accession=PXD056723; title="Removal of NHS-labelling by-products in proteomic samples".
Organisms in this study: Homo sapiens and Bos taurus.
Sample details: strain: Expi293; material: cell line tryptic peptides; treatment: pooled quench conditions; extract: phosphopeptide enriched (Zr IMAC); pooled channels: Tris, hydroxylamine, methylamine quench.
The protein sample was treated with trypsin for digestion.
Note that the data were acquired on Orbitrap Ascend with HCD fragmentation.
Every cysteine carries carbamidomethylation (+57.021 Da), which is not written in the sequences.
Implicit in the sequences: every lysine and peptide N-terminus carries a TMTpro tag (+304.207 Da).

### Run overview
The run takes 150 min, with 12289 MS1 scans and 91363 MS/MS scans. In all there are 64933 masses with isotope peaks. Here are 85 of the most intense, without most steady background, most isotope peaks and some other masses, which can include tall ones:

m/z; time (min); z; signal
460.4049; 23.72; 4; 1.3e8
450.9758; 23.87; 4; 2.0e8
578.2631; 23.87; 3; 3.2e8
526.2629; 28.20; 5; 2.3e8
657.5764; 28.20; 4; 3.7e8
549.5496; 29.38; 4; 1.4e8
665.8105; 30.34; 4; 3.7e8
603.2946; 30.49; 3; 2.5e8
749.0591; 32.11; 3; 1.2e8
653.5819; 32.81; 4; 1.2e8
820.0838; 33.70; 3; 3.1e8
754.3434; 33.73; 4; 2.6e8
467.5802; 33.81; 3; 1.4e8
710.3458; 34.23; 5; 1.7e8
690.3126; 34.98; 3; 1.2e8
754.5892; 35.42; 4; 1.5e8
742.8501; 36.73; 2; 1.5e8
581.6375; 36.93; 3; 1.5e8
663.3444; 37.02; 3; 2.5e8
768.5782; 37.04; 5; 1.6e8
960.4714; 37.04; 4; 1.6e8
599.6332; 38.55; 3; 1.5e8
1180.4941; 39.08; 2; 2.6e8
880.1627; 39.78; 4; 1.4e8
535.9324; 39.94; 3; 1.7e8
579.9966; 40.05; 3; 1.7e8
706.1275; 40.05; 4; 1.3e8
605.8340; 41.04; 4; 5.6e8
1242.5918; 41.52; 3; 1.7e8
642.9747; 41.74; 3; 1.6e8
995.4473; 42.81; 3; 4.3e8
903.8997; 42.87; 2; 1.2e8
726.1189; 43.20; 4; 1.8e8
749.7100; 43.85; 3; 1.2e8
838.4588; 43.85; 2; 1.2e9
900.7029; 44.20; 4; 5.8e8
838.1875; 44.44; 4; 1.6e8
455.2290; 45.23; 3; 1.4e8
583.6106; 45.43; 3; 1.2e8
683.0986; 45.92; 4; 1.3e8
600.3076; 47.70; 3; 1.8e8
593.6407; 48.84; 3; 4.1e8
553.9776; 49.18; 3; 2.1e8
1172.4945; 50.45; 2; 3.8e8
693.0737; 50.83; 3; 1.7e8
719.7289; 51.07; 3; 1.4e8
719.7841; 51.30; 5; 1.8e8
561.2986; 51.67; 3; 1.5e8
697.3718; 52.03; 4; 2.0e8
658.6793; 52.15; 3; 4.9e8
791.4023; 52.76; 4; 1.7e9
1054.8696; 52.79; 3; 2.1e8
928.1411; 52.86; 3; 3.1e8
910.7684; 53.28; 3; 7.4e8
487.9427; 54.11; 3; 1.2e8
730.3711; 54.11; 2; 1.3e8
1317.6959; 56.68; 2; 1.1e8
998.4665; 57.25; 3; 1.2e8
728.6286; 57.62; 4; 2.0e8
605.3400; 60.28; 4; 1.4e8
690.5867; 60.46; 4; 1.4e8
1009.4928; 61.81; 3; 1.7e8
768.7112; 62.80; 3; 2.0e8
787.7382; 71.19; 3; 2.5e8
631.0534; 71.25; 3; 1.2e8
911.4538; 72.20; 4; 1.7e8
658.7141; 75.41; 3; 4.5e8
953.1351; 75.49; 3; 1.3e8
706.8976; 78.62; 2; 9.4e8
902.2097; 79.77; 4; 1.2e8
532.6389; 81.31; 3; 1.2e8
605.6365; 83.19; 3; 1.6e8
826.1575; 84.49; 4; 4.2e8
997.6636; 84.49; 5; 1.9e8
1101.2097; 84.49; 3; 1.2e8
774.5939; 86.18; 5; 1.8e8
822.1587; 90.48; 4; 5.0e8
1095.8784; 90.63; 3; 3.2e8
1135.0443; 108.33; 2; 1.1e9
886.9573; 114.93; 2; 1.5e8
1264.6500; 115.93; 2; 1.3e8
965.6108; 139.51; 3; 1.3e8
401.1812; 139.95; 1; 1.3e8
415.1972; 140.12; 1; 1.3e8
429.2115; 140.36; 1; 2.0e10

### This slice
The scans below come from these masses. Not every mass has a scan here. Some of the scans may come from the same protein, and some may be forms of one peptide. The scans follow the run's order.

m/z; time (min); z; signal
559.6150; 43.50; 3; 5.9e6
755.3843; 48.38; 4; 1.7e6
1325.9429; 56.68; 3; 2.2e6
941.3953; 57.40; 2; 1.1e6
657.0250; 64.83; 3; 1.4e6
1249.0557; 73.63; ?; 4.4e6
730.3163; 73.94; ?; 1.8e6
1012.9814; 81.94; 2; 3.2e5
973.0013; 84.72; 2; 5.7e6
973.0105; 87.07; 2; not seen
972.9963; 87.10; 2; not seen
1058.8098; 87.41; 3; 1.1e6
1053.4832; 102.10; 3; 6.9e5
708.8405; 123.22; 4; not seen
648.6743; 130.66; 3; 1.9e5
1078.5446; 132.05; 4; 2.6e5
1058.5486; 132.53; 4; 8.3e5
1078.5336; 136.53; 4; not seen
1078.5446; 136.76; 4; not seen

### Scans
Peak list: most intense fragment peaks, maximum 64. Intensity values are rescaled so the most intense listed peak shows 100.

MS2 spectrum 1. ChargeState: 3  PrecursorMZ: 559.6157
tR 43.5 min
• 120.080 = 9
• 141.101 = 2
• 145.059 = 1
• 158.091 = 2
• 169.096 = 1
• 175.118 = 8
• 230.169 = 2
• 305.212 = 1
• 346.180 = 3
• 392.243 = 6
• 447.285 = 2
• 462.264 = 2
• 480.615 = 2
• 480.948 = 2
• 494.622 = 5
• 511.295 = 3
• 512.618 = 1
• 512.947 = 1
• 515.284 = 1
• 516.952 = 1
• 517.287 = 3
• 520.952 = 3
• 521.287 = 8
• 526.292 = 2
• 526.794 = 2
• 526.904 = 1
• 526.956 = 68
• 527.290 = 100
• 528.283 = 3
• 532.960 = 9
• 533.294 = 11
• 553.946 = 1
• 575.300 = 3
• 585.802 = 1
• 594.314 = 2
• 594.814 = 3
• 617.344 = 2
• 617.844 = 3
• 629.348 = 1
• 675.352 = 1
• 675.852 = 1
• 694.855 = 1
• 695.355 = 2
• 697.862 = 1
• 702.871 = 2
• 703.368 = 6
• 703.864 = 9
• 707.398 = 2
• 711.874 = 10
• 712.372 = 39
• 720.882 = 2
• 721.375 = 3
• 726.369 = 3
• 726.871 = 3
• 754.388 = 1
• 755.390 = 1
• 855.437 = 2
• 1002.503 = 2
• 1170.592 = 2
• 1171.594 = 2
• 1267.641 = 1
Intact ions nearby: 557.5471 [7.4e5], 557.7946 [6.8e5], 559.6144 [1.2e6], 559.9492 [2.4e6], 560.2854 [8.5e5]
Interpretation: SPAFTSRLS(+79.97)GNR
P(correct): 75%
Other contenders: SPAFTS(+79.97)RLSGNR - 20%; SPAFT(+79.97)SRLSGNR - 5%
What each peak is under the best match: 175.118 -> y(1) | 346.180 -> y(3) | 392.243 -> b(1) | 707.398 -> b(4) | 526.292 -> b(7)++ | 158.091 -> y(1)-NH3 | 528.283 -> y(5)-H3PO4 | 594.314 -> y(11)-H3PO4++ | 517.287 -> b(7)-H2O++ | 617.344 -> b(9)-H3PO4++ | 702.871 -> b(11)-H3PO4++ | 526.956 -> p-H3PO4+++ | 120.080 -> F immonium | 305.212 -> intact tag | 526.794 -> b(7)++ 13C | 527.290 -> p-H3PO4+++ 13C

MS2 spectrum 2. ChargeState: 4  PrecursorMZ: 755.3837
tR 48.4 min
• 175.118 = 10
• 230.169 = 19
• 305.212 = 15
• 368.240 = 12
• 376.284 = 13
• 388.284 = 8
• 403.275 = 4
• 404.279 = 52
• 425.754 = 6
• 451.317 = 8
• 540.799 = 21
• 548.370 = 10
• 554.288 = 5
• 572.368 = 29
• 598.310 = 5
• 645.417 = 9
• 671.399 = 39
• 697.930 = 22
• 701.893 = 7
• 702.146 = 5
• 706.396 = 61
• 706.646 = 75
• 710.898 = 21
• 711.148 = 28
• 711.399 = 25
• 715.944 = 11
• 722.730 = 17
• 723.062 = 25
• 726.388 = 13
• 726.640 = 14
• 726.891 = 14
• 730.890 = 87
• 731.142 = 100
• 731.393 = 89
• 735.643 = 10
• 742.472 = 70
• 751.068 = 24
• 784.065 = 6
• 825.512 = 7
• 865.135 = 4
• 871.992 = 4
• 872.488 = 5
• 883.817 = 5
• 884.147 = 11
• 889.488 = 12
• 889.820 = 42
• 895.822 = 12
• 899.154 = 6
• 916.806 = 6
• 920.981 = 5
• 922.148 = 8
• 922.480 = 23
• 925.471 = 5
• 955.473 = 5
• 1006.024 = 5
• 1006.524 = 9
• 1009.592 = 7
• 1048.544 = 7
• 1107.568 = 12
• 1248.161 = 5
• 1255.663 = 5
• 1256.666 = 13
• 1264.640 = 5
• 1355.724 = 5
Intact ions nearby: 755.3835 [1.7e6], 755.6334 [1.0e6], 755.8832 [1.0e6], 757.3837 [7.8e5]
Interpretation: VVS(+79.97)PTKEQVS(+79.97)DTEDKQR
P(correct): 85%
Other contenders: VVS(+79.97)PT(+79.97)KEQVSDTEDKQR - 15%
What each peak is under the best match: 175.118 -> y(1) | 368.240 -> y(3)++ | 425.754 -> y(4)++ | 540.799 -> y(6)++ | 598.310 -> y(7)++ | 404.279 -> b(1) | 1264.640 -> y(8)-H3PO4 | 572.368 -> b(3)-H3PO4 | 706.396 -> b(7)-H2O++ | 920.981 -> b(11)-H3PO4++ | 376.284 -> a(1) | 730.890 -> p-H3PO4++++ | 305.212 -> intact tag | 731.142 -> p-H3PO4++++ 13C | 731.393 -> p-H3PO4++++ 13C2

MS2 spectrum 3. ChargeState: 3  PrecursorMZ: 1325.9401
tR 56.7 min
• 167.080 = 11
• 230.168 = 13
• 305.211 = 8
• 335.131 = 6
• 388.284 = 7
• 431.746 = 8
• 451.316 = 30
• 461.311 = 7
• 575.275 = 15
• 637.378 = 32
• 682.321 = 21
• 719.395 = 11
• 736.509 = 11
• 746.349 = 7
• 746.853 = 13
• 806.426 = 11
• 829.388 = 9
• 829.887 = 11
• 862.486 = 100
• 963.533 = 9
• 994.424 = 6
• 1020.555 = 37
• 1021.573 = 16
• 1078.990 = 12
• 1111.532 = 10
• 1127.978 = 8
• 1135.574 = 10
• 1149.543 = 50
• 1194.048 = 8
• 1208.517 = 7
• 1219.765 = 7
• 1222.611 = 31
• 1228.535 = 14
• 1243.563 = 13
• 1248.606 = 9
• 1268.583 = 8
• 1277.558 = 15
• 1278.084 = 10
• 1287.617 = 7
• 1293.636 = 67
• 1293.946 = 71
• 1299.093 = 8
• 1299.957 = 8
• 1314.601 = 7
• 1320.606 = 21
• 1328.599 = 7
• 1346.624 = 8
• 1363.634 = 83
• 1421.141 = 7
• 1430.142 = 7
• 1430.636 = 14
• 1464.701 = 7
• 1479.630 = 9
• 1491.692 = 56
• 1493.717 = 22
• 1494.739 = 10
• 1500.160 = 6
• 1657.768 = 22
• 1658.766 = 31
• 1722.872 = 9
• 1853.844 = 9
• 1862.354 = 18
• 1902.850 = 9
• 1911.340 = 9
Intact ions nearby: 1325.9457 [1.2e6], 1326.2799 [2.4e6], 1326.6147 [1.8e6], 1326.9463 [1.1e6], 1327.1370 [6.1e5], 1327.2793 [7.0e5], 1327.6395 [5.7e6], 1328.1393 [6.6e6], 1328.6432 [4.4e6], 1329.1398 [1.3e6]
Interpretation: REESPMDVDQPS(+79.97)PSAQDTQSIASDGTPQGEK
P(correct): 95%
What each peak is: 451.316 -> y(1) | 637.378 -> y(3) | 862.486 -> y(5) | 431.746 -> y(5)++ | 963.533 -> y(6) | 1020.555 -> y(7) | 1135.574 -> y(8) | 1222.611 -> y(9) | 1293.636 -> y(10) | 1722.872 -> y(14) | 461.311 -> b(1) | 719.395 -> b(3) | 806.426 -> b(4) | 1149.543 -> b(7) | 575.275 -> b(7)++ | 1248.606 -> b(8) | 1363.634 -> b(9) | 682.321 -> b(9)++ | 1491.692 -> b(10) | 746.349 -> b(10)++ | 1657.768 -> b(12)-H3PO4 | 829.388 -> b(12)-H3PO4++ | 305.211 -> intact tag | 829.887 -> b(12)-H3PO4++ 13C | 1658.766 -> b(12)-H3PO4 13C

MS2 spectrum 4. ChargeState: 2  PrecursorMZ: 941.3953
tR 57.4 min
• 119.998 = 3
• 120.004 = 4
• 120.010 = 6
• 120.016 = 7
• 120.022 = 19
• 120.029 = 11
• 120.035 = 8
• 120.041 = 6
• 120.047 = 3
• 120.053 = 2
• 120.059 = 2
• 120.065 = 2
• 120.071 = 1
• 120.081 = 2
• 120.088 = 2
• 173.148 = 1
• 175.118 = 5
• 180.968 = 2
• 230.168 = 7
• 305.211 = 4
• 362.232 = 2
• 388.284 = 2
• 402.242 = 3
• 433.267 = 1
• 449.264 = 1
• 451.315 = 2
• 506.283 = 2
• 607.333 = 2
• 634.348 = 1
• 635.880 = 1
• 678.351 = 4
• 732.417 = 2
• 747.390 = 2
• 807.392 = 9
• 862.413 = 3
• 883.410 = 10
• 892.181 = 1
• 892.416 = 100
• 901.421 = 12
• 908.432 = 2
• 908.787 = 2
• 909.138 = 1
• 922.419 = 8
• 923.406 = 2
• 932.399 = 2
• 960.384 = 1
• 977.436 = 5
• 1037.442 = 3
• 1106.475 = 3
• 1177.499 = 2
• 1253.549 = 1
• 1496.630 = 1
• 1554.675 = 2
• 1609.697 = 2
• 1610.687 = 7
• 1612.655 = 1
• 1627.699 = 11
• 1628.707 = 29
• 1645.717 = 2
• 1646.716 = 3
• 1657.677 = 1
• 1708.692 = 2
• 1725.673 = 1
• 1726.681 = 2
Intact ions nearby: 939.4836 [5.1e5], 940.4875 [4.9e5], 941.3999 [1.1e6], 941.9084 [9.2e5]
Interpretation: GSGTAS(+79.97)DDEFENLR
P(correct): 90%
What each peak is: 175.118 -> y(1) | 402.242 -> y(3) | 678.351 -> y(5) | 807.392 -> y(6) | 922.419 -> y(7) | 1037.442 -> y(8) | 362.232 -> b(1) | 449.264 -> b(2) | 506.283 -> b(3) | 607.333 -> b(4) | 960.384 -> b(7) | 1177.499 -> y(10)-H3PO4 | 747.390 -> b(6)-H3PO4 | 862.413 -> b(7)-H3PO4 | 977.436 -> b(8)-H3PO4 | 1106.475 -> b(9)-H3PO4 | 1253.549 -> b(10)-H3PO4 | 1496.630 -> b(12)-H3PO4 | 892.416 -> p-H3PO4++ | 932.399 -> p-H2O++ | 120.081 -> F immonium | 305.211 -> intact tag

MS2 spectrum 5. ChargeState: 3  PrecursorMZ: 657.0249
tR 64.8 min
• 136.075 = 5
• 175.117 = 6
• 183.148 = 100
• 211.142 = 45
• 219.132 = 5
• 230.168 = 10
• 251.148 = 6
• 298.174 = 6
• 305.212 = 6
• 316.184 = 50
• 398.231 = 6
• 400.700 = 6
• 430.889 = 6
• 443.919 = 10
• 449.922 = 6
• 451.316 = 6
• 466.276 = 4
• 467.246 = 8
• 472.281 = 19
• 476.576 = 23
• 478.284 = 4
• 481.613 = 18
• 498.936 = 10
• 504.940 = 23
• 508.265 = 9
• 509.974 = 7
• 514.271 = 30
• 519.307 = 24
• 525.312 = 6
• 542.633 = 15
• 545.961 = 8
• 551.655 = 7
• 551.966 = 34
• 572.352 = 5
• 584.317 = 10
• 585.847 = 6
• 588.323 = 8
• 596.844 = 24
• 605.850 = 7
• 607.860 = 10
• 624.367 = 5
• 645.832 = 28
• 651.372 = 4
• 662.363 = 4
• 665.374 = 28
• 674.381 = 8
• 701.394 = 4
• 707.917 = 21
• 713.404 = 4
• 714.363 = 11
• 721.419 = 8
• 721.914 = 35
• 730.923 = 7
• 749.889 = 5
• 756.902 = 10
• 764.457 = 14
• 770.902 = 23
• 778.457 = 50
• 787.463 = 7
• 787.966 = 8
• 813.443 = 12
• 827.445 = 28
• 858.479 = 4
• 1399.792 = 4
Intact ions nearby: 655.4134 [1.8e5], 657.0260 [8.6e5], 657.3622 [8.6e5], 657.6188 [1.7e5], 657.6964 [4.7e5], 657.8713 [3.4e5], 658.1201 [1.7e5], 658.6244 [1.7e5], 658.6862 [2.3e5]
Interpretation: KRS(+79.97)DDHLIPIS
P(correct): 99%
What each peak is: 219.132 -> y(2) | 316.184 -> y(3) | 588.323 -> b(4)++ | 645.832 -> b(5)++ | 714.363 -> b(6)++ | 770.902 -> b(7)++ | 827.445 -> b(8)++ | 298.174 -> y(3)-H2O | 596.844 -> b(5)-H3PO4++ | 665.374 -> b(6)-H3PO4++ | 721.914 -> b(7)-H3PO4++ | 778.457 -> b(8)-H3PO4++ | 624.367 -> p-H3PO4+++ | 305.212 -> intact tag

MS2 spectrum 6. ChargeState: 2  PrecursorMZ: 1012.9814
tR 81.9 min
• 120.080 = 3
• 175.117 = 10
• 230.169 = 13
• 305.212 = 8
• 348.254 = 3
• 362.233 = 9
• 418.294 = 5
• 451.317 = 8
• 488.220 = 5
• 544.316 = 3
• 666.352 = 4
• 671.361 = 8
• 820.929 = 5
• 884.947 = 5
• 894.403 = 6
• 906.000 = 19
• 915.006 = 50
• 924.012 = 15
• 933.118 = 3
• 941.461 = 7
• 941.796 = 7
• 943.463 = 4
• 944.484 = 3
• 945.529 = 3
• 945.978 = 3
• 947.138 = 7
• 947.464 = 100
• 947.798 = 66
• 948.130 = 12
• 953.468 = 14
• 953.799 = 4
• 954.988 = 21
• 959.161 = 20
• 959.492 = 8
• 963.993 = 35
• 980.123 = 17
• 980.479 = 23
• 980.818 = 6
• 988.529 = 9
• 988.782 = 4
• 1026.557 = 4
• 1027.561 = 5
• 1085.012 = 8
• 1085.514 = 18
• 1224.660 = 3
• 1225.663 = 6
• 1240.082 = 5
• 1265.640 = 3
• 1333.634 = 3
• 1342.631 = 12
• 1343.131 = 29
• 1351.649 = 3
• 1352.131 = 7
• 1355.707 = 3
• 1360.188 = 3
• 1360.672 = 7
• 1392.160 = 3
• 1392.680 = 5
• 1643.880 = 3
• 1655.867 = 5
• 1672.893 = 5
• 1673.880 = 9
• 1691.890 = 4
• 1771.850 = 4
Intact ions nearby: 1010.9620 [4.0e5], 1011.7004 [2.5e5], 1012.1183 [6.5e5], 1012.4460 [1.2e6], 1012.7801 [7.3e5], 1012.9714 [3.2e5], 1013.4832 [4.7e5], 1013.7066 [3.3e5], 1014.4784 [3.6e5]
Interpretation: LGS(+79.97)SGLGSASS(+79.97)IQAAVR
P(correct): 20%
Other contenders: LGS(+79.97)SGLGSAS(+79.97)SIQAAVR - 15%; LGSS(+79.97)GLGSASS(+79.97)IQAAVR - 15%; LGSS(+79.97)GLGSAS(+79.97)SIQAAVR - 15%
What each peak is under the best match: 175.117 -> y(1) | 544.316 -> y(5) | 418.294 -> b(1) | 894.403 -> y(8)-NH3 | 945.529 -> b(8)-H3PO4 | 963.993 -> p-H3PO4++ | 305.212 -> intact tag

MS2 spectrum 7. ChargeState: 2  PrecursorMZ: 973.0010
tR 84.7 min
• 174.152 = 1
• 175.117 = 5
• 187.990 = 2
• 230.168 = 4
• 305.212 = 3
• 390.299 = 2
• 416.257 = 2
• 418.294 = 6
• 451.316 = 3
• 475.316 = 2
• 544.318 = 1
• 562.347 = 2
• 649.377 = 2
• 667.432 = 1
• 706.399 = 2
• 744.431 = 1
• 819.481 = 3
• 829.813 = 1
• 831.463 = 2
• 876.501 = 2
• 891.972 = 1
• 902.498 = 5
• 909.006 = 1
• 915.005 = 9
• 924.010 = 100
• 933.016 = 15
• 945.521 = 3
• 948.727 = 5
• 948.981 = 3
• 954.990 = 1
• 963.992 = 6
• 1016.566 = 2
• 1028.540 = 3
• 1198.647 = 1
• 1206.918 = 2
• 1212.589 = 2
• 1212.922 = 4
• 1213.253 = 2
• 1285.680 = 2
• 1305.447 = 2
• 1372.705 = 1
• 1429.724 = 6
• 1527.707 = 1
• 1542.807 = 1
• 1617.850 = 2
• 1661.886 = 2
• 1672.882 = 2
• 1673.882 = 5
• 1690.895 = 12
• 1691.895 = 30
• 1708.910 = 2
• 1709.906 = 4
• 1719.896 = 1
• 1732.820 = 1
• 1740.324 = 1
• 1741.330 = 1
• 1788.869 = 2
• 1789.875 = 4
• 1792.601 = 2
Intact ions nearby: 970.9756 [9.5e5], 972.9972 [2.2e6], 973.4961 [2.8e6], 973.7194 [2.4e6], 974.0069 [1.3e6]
Interpretation: LGSSGLGS(+79.97)ASSIQAAVR
P(correct): 99%
What each peak is: 175.117 -> y(1) | 416.257 -> y(4) | 544.318 -> y(5) | 744.431 -> y(7) | 831.463 -> y(8) | 902.498 -> y(9) | 1527.707 -> y(16) | 418.294 -> b(1) | 475.316 -> b(2) | 562.347 -> b(3) | 649.377 -> b(4) | 706.399 -> b(5) | 819.481 -> b(6) | 876.501 -> b(7) | 1028.540 -> y(11)-H3PO4 | 1198.647 -> y(13)-H3PO4 | 1285.680 -> y(14)-H3PO4 | 1372.705 -> y(15)-H3PO4 | 1429.724 -> y(16)-H3PO4 | 945.521 -> b(8)-H3PO4 | 1016.566 -> b(9)-H3PO4 | 390.299 -> a(1) | 924.010 -> p-H3PO4++ | 963.992 -> p-H2O++ | 305.212 -> intact tag

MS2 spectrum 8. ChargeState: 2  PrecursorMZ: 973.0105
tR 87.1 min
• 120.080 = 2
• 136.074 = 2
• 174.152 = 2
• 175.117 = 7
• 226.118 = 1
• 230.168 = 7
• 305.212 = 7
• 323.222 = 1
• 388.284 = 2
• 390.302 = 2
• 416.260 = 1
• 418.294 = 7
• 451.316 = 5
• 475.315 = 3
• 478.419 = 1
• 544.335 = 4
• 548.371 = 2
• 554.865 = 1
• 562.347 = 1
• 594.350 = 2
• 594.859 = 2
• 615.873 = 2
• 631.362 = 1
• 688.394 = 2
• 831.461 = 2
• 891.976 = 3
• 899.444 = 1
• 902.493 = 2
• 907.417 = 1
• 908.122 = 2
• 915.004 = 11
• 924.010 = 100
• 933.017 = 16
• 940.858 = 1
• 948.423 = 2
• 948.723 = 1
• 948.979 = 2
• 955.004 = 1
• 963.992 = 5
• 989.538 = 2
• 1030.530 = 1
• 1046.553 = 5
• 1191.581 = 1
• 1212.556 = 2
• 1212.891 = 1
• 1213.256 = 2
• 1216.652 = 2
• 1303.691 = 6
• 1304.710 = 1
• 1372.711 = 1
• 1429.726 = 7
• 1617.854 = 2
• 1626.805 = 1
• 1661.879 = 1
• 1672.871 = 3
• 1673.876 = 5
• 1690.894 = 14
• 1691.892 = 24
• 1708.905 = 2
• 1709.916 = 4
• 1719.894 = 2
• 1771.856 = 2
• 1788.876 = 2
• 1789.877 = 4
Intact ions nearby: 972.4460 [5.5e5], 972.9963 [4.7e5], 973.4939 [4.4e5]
The same precursor as scan 7, but 2 min later. A modification may sit on another residue here, which would move the fragments between the two sites. Shared peaks include that scan's b(1), b(2), b(3), y(1), y(4), y(8) and y(9).
Interpretation: LGSS(+79.97)GLGSASSIQAAVR
P(correct): 60%
Other contenders: LGS(+79.97)SGLGSASSIQAAVR - 30%
What each peak is under the best match: 175.117 -> y(1) | 416.260 -> y(4) | 831.461 -> y(8) | 902.493 -> y(9) | 1046.553 -> y(11) | 1216.652 -> y(13) | 418.294 -> b(1) | 475.315 -> b(2) | 562.347 -> b(3) | 899.444 -> b(6) | 1372.711 -> y(15)-H3PO4 | 1429.726 -> y(16)-H3PO4 | 544.335 -> b(3)-H2O | 631.362 -> b(4)-H3PO4 | 688.394 -> b(5)-H3PO4 | 390.302 -> a(1) | 924.010 -> p-H3PO4++ | 963.992 -> p-H2O++ | 305.212 -> intact tag

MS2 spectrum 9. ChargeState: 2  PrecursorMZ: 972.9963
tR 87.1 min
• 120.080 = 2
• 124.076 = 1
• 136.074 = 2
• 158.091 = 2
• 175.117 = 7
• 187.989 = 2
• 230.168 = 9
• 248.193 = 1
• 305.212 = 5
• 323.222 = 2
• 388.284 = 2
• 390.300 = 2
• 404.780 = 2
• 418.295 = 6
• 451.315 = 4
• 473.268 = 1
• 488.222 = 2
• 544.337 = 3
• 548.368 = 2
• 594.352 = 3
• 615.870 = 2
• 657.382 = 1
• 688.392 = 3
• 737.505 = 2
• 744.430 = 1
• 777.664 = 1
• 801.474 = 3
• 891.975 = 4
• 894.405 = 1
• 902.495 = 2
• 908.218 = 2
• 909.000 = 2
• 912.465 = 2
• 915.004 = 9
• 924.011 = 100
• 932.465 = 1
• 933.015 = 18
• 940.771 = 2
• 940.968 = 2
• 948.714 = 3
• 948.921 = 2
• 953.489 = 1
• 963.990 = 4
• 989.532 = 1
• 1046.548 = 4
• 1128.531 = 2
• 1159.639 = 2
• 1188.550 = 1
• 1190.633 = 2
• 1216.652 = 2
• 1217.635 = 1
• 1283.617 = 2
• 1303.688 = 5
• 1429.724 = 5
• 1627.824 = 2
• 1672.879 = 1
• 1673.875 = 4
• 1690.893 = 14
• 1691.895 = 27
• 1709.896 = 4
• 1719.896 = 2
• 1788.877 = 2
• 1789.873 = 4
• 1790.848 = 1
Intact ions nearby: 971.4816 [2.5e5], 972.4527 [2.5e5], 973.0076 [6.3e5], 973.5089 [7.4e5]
The same precursor as scan 7, but 2 min later. A modification may sit on another residue here, which would move the fragments between the two sites. The peaks in common include that scan's b(1), y(1), y(7) and y(9).
Interpretation: LGS(+79.97)SGLGSASSIQAAVR
P(correct): 95%
What each peak is: 175.117 -> y(1) | 744.430 -> y(7) | 902.495 -> y(9) | 989.532 -> y(10) | 1046.548 -> y(11) | 1159.639 -> y(12) | 1216.652 -> y(13) | 1303.688 -> y(14) | 418.295 -> b(1) | 158.091 -> y(1)-NH3 | 1429.724 -> y(16)-H3PO4 | 544.337 -> b(3)-H3PO4 | 688.392 -> b(5)-H3PO4 | 801.474 -> b(6)-H3PO4 | 1190.633 -> b(11)-H3PO4 | 390.300 -> a(1) | 924.011 -> p-H3PO4++ | 963.990 -> p-H2O++ | 305.212 -> intact tag

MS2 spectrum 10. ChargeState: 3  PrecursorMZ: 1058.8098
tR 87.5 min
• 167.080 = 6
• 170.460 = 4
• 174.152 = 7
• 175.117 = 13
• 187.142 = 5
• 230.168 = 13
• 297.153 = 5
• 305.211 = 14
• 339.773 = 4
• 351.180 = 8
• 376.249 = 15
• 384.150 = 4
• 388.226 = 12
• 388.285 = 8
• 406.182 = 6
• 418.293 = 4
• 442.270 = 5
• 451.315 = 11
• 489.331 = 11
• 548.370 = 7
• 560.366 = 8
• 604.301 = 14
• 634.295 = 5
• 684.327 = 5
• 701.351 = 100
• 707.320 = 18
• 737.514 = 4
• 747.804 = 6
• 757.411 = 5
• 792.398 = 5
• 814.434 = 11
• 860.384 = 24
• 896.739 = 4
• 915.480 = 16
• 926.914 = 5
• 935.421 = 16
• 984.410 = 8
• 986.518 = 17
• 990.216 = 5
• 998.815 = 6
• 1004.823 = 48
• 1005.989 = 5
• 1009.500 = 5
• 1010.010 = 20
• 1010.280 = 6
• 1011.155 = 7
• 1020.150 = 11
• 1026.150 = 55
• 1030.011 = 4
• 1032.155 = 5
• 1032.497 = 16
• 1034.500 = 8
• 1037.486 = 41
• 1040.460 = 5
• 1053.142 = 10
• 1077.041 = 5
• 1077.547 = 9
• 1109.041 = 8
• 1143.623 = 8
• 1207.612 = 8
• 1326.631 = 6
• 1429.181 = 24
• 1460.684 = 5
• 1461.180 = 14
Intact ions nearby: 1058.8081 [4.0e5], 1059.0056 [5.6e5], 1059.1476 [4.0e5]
Interpretation: AIAM(+15.99)SLGQDIPMDQRAES(+79.97)PEEVACR
P(correct): 90%
What each peak is: 175.117 -> y(1) | 406.182 -> y(3) | 634.295 -> y(5) | 860.384 -> y(7) | 984.410 -> y(16)++ | 376.249 -> b(1) | 489.331 -> b(2) | 560.366 -> b(3) | 1207.612 -> b(9) | 1010.010 -> b(16)++ | 707.320 -> y(12)-H3PO4++ | 747.804 -> y(12)-NH3++ | 935.421 -> y(16)-H3PO4++ | 1143.623 -> b(9)-CH4SO | 1109.041 -> b(18)-H3PO4++ | 1026.150 -> p-H3PO4+++ | 1037.486 -> p-CH4SO+++ | 1053.142 -> p-NH3+++ | 305.211 -> intact tag

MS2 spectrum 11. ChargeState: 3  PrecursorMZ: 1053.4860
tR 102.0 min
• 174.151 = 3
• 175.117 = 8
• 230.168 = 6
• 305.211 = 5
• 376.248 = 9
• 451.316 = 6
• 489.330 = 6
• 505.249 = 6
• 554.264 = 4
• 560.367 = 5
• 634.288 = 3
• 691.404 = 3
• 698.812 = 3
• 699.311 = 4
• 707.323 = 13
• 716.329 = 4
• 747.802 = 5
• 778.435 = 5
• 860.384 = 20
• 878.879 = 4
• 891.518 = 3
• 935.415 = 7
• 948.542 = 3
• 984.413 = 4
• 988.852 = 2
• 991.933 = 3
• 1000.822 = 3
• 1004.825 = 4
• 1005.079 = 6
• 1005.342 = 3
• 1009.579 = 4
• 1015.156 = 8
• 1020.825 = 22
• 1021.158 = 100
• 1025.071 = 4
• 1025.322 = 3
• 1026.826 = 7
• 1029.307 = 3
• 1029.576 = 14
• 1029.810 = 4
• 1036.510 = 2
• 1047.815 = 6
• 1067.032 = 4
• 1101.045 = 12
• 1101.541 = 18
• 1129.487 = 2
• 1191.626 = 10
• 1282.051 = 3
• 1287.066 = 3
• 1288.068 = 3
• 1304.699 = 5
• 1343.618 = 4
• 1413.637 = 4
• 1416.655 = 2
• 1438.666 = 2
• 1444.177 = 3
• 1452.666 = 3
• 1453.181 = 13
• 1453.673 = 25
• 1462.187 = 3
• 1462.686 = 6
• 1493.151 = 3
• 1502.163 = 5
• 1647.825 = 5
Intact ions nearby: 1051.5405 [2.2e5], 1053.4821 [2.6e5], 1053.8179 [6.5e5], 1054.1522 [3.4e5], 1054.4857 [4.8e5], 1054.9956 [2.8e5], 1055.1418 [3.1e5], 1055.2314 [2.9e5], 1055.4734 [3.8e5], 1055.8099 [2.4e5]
Compared with scan 10, this peptide measures about 15.97 Da lighter. Recurring here: that scan's b(1), b(2), b(3), y(1), y(5), y(7) and y(16)++. Moved by the same mass: that scan's b(9) to 1191.626.
Interpretation: AIAMSLGQDIPMDQRAES(+79.97)PEEVACR
P(correct): 99%
What each peak is: 175.117 -> y(1) | 505.249 -> y(4) | 634.288 -> y(5) | 860.384 -> y(7) | 984.413 -> y(16)++ | 376.248 -> b(1) | 489.330 -> b(2) | 560.367 -> b(3) | 691.404 -> b(4) | 778.435 -> b(5) | 891.518 -> b(6) | 948.542 -> b(7) | 1191.626 -> b(9) | 1304.699 -> b(10) | 1647.825 -> b(13) | 1129.487 -> y(10)-H3PO4 | 1413.637 -> y(12)-H3PO4 | 707.323 -> y(12)-H3PO4++ | 747.802 -> y(12)-NH3++ | 878.879 -> y(15)-H3PO4++ | 935.415 -> y(16)-H3PO4++ | 1101.045 -> b(18)-H3PO4++ | 1020.825 -> p-H3PO4+++ | 1047.815 -> p-NH3+++ | 305.211 -> intact tag | 1101.541 -> b(18)-H3PO4++ 13C

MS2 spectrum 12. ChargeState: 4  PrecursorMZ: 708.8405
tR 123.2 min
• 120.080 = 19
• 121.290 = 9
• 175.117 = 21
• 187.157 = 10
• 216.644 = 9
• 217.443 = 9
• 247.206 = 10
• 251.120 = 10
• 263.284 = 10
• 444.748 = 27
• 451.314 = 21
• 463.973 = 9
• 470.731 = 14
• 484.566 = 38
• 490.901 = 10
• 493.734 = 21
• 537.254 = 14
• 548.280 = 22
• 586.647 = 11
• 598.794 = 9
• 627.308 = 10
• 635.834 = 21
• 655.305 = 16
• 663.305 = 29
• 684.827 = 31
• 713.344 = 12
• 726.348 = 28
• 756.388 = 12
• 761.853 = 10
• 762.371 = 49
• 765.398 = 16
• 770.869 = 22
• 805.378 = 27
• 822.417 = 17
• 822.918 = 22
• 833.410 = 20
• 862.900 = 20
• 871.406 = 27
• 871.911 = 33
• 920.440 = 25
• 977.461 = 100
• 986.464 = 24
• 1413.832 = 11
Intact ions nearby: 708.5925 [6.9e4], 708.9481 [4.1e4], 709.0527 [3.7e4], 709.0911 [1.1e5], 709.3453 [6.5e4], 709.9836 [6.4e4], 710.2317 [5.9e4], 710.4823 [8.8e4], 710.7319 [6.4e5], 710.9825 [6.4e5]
Interpretation: RRS(+79.97)SDPLGDTASNLGSAVDELMR as its M+1 isotope
P(correct): 65%
Other contenders: RRSS(+79.97)DPLGDTASNLGSAVDELMR as its M+1 isotope - 30%
What each peak is under the best match: 175.117 -> y(1) | 548.280 -> y(4) | 663.305 -> y(5) | 762.371 -> y(6) | 833.410 -> y(7) | 920.440 -> y(8) | 977.461 -> y(9) | 986.464 -> b(5) | 493.734 -> b(5)++ | 627.308 -> b(8)++ | 684.827 -> b(9)++ | 770.869 -> b(11)++ | 871.406 -> b(13)++ | 444.748 -> b(5)-H3PO4++ | 635.834 -> b(9)-H3PO4++ | 726.348 -> b(10)-H2O++ | 761.853 -> b(11)-H2O++ | 765.398 -> b(12)-H3PO4++ | 805.378 -> b(12)-H2O++ | 822.417 -> b(13)-H3PO4++ | 822.918 -> b(13)-H3PO4++ 13C | 871.911 -> b(13)++ 13C

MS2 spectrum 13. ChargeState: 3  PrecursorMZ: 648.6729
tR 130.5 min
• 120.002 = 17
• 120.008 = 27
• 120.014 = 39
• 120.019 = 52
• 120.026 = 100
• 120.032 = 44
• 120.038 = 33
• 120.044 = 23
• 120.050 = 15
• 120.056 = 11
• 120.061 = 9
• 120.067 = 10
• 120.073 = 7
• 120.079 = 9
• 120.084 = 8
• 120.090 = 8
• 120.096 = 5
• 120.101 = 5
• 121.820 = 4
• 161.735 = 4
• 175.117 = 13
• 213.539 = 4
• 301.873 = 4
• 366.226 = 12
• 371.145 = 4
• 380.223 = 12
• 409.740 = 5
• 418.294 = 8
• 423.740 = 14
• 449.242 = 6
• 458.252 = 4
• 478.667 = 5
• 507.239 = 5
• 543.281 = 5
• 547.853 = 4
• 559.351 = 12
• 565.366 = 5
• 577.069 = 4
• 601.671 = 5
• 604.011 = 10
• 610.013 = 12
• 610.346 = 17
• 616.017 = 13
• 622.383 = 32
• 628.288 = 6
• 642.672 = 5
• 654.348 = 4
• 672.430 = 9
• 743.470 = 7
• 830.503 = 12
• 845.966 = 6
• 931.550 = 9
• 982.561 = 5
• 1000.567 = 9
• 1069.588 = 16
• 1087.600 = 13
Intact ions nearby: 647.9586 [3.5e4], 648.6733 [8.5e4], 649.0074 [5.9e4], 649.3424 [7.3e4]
Interpretation: LFGHSS(+79.97)TSALSAILR
P(correct): 95%
What each peak is: 175.117 -> y(1) | 559.351 -> y(5) | 672.430 -> y(6) | 743.470 -> y(7) | 830.503 -> y(8) | 931.550 -> y(9) | 418.294 -> b(1) | 565.366 -> b(2) | 622.383 -> b(3) | 380.223 -> b(4)++ | 423.740 -> b(5)++ | 507.239 -> b(6)++ | 1000.567 -> y(10)-H3PO4 | 1087.600 -> y(11)-H3PO4 | 458.252 -> b(6)-H3PO4++ | 616.017 -> p-H3PO4+++ | 642.672 -> p-H2O+++ | 120.079 -> F immonium

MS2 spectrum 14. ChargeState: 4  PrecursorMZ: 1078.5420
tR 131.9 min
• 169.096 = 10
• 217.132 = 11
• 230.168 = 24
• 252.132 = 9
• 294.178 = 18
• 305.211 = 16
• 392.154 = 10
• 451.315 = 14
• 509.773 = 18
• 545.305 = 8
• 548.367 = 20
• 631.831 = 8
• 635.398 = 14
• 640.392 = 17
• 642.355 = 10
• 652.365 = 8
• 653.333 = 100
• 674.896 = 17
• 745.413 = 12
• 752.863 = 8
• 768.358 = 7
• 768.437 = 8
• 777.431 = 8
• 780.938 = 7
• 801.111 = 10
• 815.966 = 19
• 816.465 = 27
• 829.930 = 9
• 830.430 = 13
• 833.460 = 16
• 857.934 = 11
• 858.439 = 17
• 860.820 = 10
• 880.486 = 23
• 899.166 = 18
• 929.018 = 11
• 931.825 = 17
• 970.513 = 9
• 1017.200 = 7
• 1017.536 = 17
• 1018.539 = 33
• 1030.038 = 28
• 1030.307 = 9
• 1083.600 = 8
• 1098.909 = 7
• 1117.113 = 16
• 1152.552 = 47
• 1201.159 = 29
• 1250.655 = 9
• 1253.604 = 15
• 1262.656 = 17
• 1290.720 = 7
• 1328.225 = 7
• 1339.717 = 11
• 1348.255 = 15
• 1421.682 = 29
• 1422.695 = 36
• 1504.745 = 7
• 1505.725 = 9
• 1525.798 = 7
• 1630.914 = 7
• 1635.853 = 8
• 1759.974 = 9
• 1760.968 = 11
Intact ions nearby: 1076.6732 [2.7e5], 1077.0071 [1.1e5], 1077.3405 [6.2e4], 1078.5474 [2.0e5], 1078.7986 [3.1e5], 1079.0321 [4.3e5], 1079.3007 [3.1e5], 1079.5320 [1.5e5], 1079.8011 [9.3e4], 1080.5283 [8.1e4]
Interpretation: ESQLAHIKDEPPPLS(+79.97)PAPLT(+79.97)PATPSSLDPFFSR
P(correct): 90%
What each peak is: 653.333 -> y(5) | 768.358 -> y(6) | 1152.552 -> y(10) | 1253.604 -> y(11) | 1421.682 -> y(13) | 833.460 -> b(5) | 970.513 -> b(6) | 1083.600 -> b(7) | 1630.914 -> b(9) | 815.966 -> b(9)++ | 1759.974 -> b(10) | 880.486 -> b(10)++ | 929.018 -> b(11)++ | 752.863 -> y(14)-H3PO4++ | 857.934 -> y(16)-H3PO4++ | 1117.113 -> b(15)-H3PO4++ | 1201.159 -> b(17)-H3PO4++ | 392.154 -> int(PLT(+79.97)) | 305.211 -> intact tag | 816.465 -> b(9)++ 13C | 858.439 -> y(16)-H3PO4++ 13C | 1422.695 -> y(13) 13C | 1760.968 -> b(10) 13C

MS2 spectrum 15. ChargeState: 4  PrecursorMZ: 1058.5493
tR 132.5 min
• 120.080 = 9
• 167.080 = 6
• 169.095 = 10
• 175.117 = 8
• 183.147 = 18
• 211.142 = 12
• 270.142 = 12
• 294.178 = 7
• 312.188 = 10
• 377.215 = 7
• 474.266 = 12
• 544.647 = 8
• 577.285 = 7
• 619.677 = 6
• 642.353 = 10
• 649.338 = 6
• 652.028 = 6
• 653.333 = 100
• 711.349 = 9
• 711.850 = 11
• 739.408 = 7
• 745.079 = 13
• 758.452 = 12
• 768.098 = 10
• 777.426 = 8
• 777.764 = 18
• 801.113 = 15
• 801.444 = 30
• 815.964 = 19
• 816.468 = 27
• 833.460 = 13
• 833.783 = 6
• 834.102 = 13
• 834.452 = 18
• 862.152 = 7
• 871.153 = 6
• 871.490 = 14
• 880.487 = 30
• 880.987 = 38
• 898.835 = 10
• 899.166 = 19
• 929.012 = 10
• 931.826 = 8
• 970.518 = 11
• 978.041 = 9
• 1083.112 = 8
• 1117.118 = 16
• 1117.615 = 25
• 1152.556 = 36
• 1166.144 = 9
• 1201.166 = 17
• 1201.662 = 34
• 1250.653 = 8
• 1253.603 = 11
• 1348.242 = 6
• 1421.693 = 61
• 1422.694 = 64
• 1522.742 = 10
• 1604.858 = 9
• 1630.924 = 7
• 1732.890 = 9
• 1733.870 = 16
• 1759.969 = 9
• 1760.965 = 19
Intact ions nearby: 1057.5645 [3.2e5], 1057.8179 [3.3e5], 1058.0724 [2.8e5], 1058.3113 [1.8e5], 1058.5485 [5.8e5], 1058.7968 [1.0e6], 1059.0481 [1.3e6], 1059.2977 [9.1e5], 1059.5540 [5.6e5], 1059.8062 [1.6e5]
Against scan 14, the neutral mass is about 79.97 Da lighter. The peaks in common include that scan's b(9)++, b(10), b(10)++, b(11)++, y(5), y(10), y(11) and y(13).
Interpretation: ESQLAHIKDEPPPLS(+79.97)PAPLTPATPSSLDPFFSR
P(correct): 98%
What each peak is: 175.117 -> y(1) | 653.333 -> y(5) | 1152.556 -> y(10) | 1253.603 -> y(11) | 1421.693 -> y(13) | 711.349 -> y(13)++ | 1522.742 -> y(14) | 649.338 -> b(3) | 833.460 -> b(5) | 970.518 -> b(6) | 758.452 -> b(8)++ | 1630.924 -> b(9) | 815.964 -> b(9)++ | 1759.969 -> b(10) | 880.487 -> b(10)++ | 929.012 -> b(11)++ | 619.677 -> b(11)+++ | 652.028 -> b(12)+++ | 1117.118 -> b(15)-H3PO4++ | 1201.166 -> b(17)-H3PO4++ | 169.095 -> int(PA) | 183.147 -> int(PL-CO) | 211.142 -> int(PL) | 270.142 -> int(TPA) | 294.178 -> int(PLT-H2O) | 312.188 -> int(PLT) | 120.080 -> F immonium | 711.850 -> y(13)++ 13C | 816.468 -> b(9)++ 13C | 880.987 -> b(10)++ 13C | 1117.615 -> b(15)-H3PO4++ 13C | 1201.662 -> b(17)-H3PO4++ 13C | 1422.694 -> y(13) 13C | 1760.965 -> b(10) 13C

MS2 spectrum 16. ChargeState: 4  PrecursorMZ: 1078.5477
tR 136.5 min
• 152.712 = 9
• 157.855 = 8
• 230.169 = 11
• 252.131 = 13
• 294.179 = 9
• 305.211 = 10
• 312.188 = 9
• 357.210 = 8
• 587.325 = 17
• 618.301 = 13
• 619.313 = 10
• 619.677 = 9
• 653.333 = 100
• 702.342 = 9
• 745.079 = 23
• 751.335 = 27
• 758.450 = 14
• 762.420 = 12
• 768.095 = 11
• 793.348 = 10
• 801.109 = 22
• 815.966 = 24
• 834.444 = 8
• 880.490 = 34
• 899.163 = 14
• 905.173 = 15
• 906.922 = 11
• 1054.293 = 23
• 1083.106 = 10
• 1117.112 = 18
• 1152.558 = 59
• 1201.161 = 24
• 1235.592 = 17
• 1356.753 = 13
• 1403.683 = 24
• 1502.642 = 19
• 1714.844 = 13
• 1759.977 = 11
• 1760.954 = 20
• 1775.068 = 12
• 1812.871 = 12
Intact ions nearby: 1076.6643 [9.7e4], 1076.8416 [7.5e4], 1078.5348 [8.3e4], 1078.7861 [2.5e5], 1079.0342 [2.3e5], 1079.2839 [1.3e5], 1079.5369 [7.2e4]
The same precursor as scan 14, but 5 min later. A modification may sit on another residue here, which would move the fragments between the two sites. Recurring here: that scan's b(9)++, b(10), b(10)++, y(5) and y(10).
Interpretation: ESQLAHIKDEPPPLS(+79.97)PAPLTPAT(+79.97)PSSLDPFFSR
P(correct): 90%
What each peak is: 653.333 -> y(5) | 1152.558 -> y(10) | 751.335 -> y(13)++ | 1812.871 -> y(16) | 906.922 -> y(16)++ | 762.420 -> b(4) | 758.450 -> b(8)++ | 815.966 -> b(9)++ | 1759.977 -> b(10) | 880.490 -> b(10)++ | 587.325 -> b(10)+++ | 619.677 -> b(11)+++ | 1235.592 -> y(11)-H3PO4 | 618.301 -> y(11)-H3PO4++ | 1403.683 -> y(13)-H3PO4 | 702.342 -> y(13)-H3PO4++ | 793.348 -> y(14)-NH3++ | 1714.844 -> y(16)-H3PO4 | 1117.112 -> b(15)-H3PO4++ | 1201.161 -> b(17)-H3PO4++ | 1356.753 -> b(20)-H3PO4++ | 294.179 -> int(PLT-H2O) | 312.188 -> int(PLT) | 305.211 -> intact tag

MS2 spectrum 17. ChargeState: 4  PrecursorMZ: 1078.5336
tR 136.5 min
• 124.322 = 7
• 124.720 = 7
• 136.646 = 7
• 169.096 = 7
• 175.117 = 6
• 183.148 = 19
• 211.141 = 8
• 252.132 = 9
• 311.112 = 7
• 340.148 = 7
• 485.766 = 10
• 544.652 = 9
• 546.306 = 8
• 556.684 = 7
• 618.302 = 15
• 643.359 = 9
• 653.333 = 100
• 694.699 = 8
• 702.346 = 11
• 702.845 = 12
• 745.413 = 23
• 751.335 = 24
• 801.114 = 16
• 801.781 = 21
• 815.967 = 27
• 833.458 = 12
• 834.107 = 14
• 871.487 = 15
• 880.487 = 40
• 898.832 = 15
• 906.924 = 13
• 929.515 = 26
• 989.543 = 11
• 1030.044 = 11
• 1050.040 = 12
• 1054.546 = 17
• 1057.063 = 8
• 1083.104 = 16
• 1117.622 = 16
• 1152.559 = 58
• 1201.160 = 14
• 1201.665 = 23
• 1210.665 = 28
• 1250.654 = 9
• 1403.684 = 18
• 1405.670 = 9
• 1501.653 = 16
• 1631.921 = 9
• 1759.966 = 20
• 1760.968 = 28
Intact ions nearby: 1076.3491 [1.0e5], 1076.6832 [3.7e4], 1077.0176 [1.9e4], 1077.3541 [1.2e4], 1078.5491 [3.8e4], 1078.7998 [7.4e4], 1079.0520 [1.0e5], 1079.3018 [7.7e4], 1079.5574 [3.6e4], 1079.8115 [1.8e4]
Same precursor as scan 14, but 5 min later. A modification may sit on another residue here, which would move the fragments between the two sites. Recurring here: that scan's b(5), b(9)++, b(10), b(10)++, y(5) and y(10).
Interpretation: ESQLAHIKDEPPPLS(+79.97)PAPLTPAT(+79.97)PSSLDPFFSR
P(correct): 85%
What each peak is: 175.117 -> y(1) | 653.333 -> y(5) | 1152.559 -> y(10) | 1501.653 -> y(13) | 751.335 -> y(13)++ | 906.924 -> y(16)++ | 833.458 -> b(5) | 485.766 -> b(6)++ | 815.967 -> b(9)++ | 1759.966 -> b(10) | 880.487 -> b(10)++ | 618.302 -> y(11)-H3PO4++ | 1403.684 -> y(13)-H3PO4 | 702.346 -> y(13)-H3PO4++ | 871.487 -> b(10)-H2O++ | 1201.160 -> b(17)-H3PO4++ | 169.096 -> int(PA) | 183.148 -> int(PL-CO) | 211.141 -> int(PL) | 702.845 -> y(13)-H3PO4++ 13C | 1201.665 -> b(17)-H3PO4++ 13C | 1760.968 -> b(10) 13C

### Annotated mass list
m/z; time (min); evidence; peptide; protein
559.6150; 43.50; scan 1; SPAFTSRLS(+79.97)GNR (site uncertain); HUWE1
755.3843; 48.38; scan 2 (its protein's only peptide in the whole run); VVS(+79.97)PTKEQVS(+79.97)DTEDKQR (site uncertain); KATNIP (rests on one peptide)
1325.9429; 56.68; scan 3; REESPMDVDQPS(+79.97)PSAQDTQSIASDGTPQGEK; HUWE1
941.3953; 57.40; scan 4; GSGTAS(+79.97)DDEFENLR; HUWE1
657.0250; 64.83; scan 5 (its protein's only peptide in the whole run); KRS(+79.97)DDHLIPIS; MCOLN2 (rests on one peptide)
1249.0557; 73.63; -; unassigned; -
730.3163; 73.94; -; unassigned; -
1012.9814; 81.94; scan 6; LGS(+79.97)SGLGSASS(+79.97)IQAAVR (only a guess); HUWE1, if the peptide is right
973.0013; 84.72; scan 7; LGSSGLGS(+79.97)ASSIQAAVR; HUWE1
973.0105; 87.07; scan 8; LGSS(+79.97)GLGSASSIQAAVR (site uncertain); HUWE1
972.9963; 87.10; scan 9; LGS(+79.97)SGLGSASSIQAAVR; HUWE1
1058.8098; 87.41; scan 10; AIAM(+15.99)SLGQDIPMDQRAES(+79.97)PEEVACR; HUWE1
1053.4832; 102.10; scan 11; AIAMSLGQDIPMDQRAES(+79.97)PEEVACR; HUWE1
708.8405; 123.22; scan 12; RRS(+79.97)SDPLGDTASNLGSAVDELMR as its M+1 isotope (site uncertain); HUWE1
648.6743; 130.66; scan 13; LFGHSS(+79.97)TSALSAILR; HUWE1
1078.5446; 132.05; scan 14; ESQLAHIKDEPPPLS(+79.97)PAPLT(+79.97)PATPSSLDPFFSR; HUWE1
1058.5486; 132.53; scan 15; ESQLAHIKDEPPPLS(+79.97)PAPLTPATPSSLDPFFSR; HUWE1
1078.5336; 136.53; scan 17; ESQLAHIKDEPPPLS(+79.97)PAPLTPAT(+79.97)PSSLDPFFSR; HUWE1
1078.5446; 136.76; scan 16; ESQLAHIKDEPPPLS(+79.97)PAPLTPAT(+79.97)PSSLDPFFSR; HUWE1

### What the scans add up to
- Scans 1, 3, 4, 7, 8, 9, 10, 11, 12, 13, 14, 15, 16 and 17: 8 peptides of E3 ubiquitin-protein ligase HUWE1 (HUWE1, Q7Z6Z7). These scans cover residues 646-668, 1378-1402, 1902-1915, 3112-3138, 3750-3766, 3805-3835 and 3905-3937 of its 4374 residues. Scan 6 may belong here too.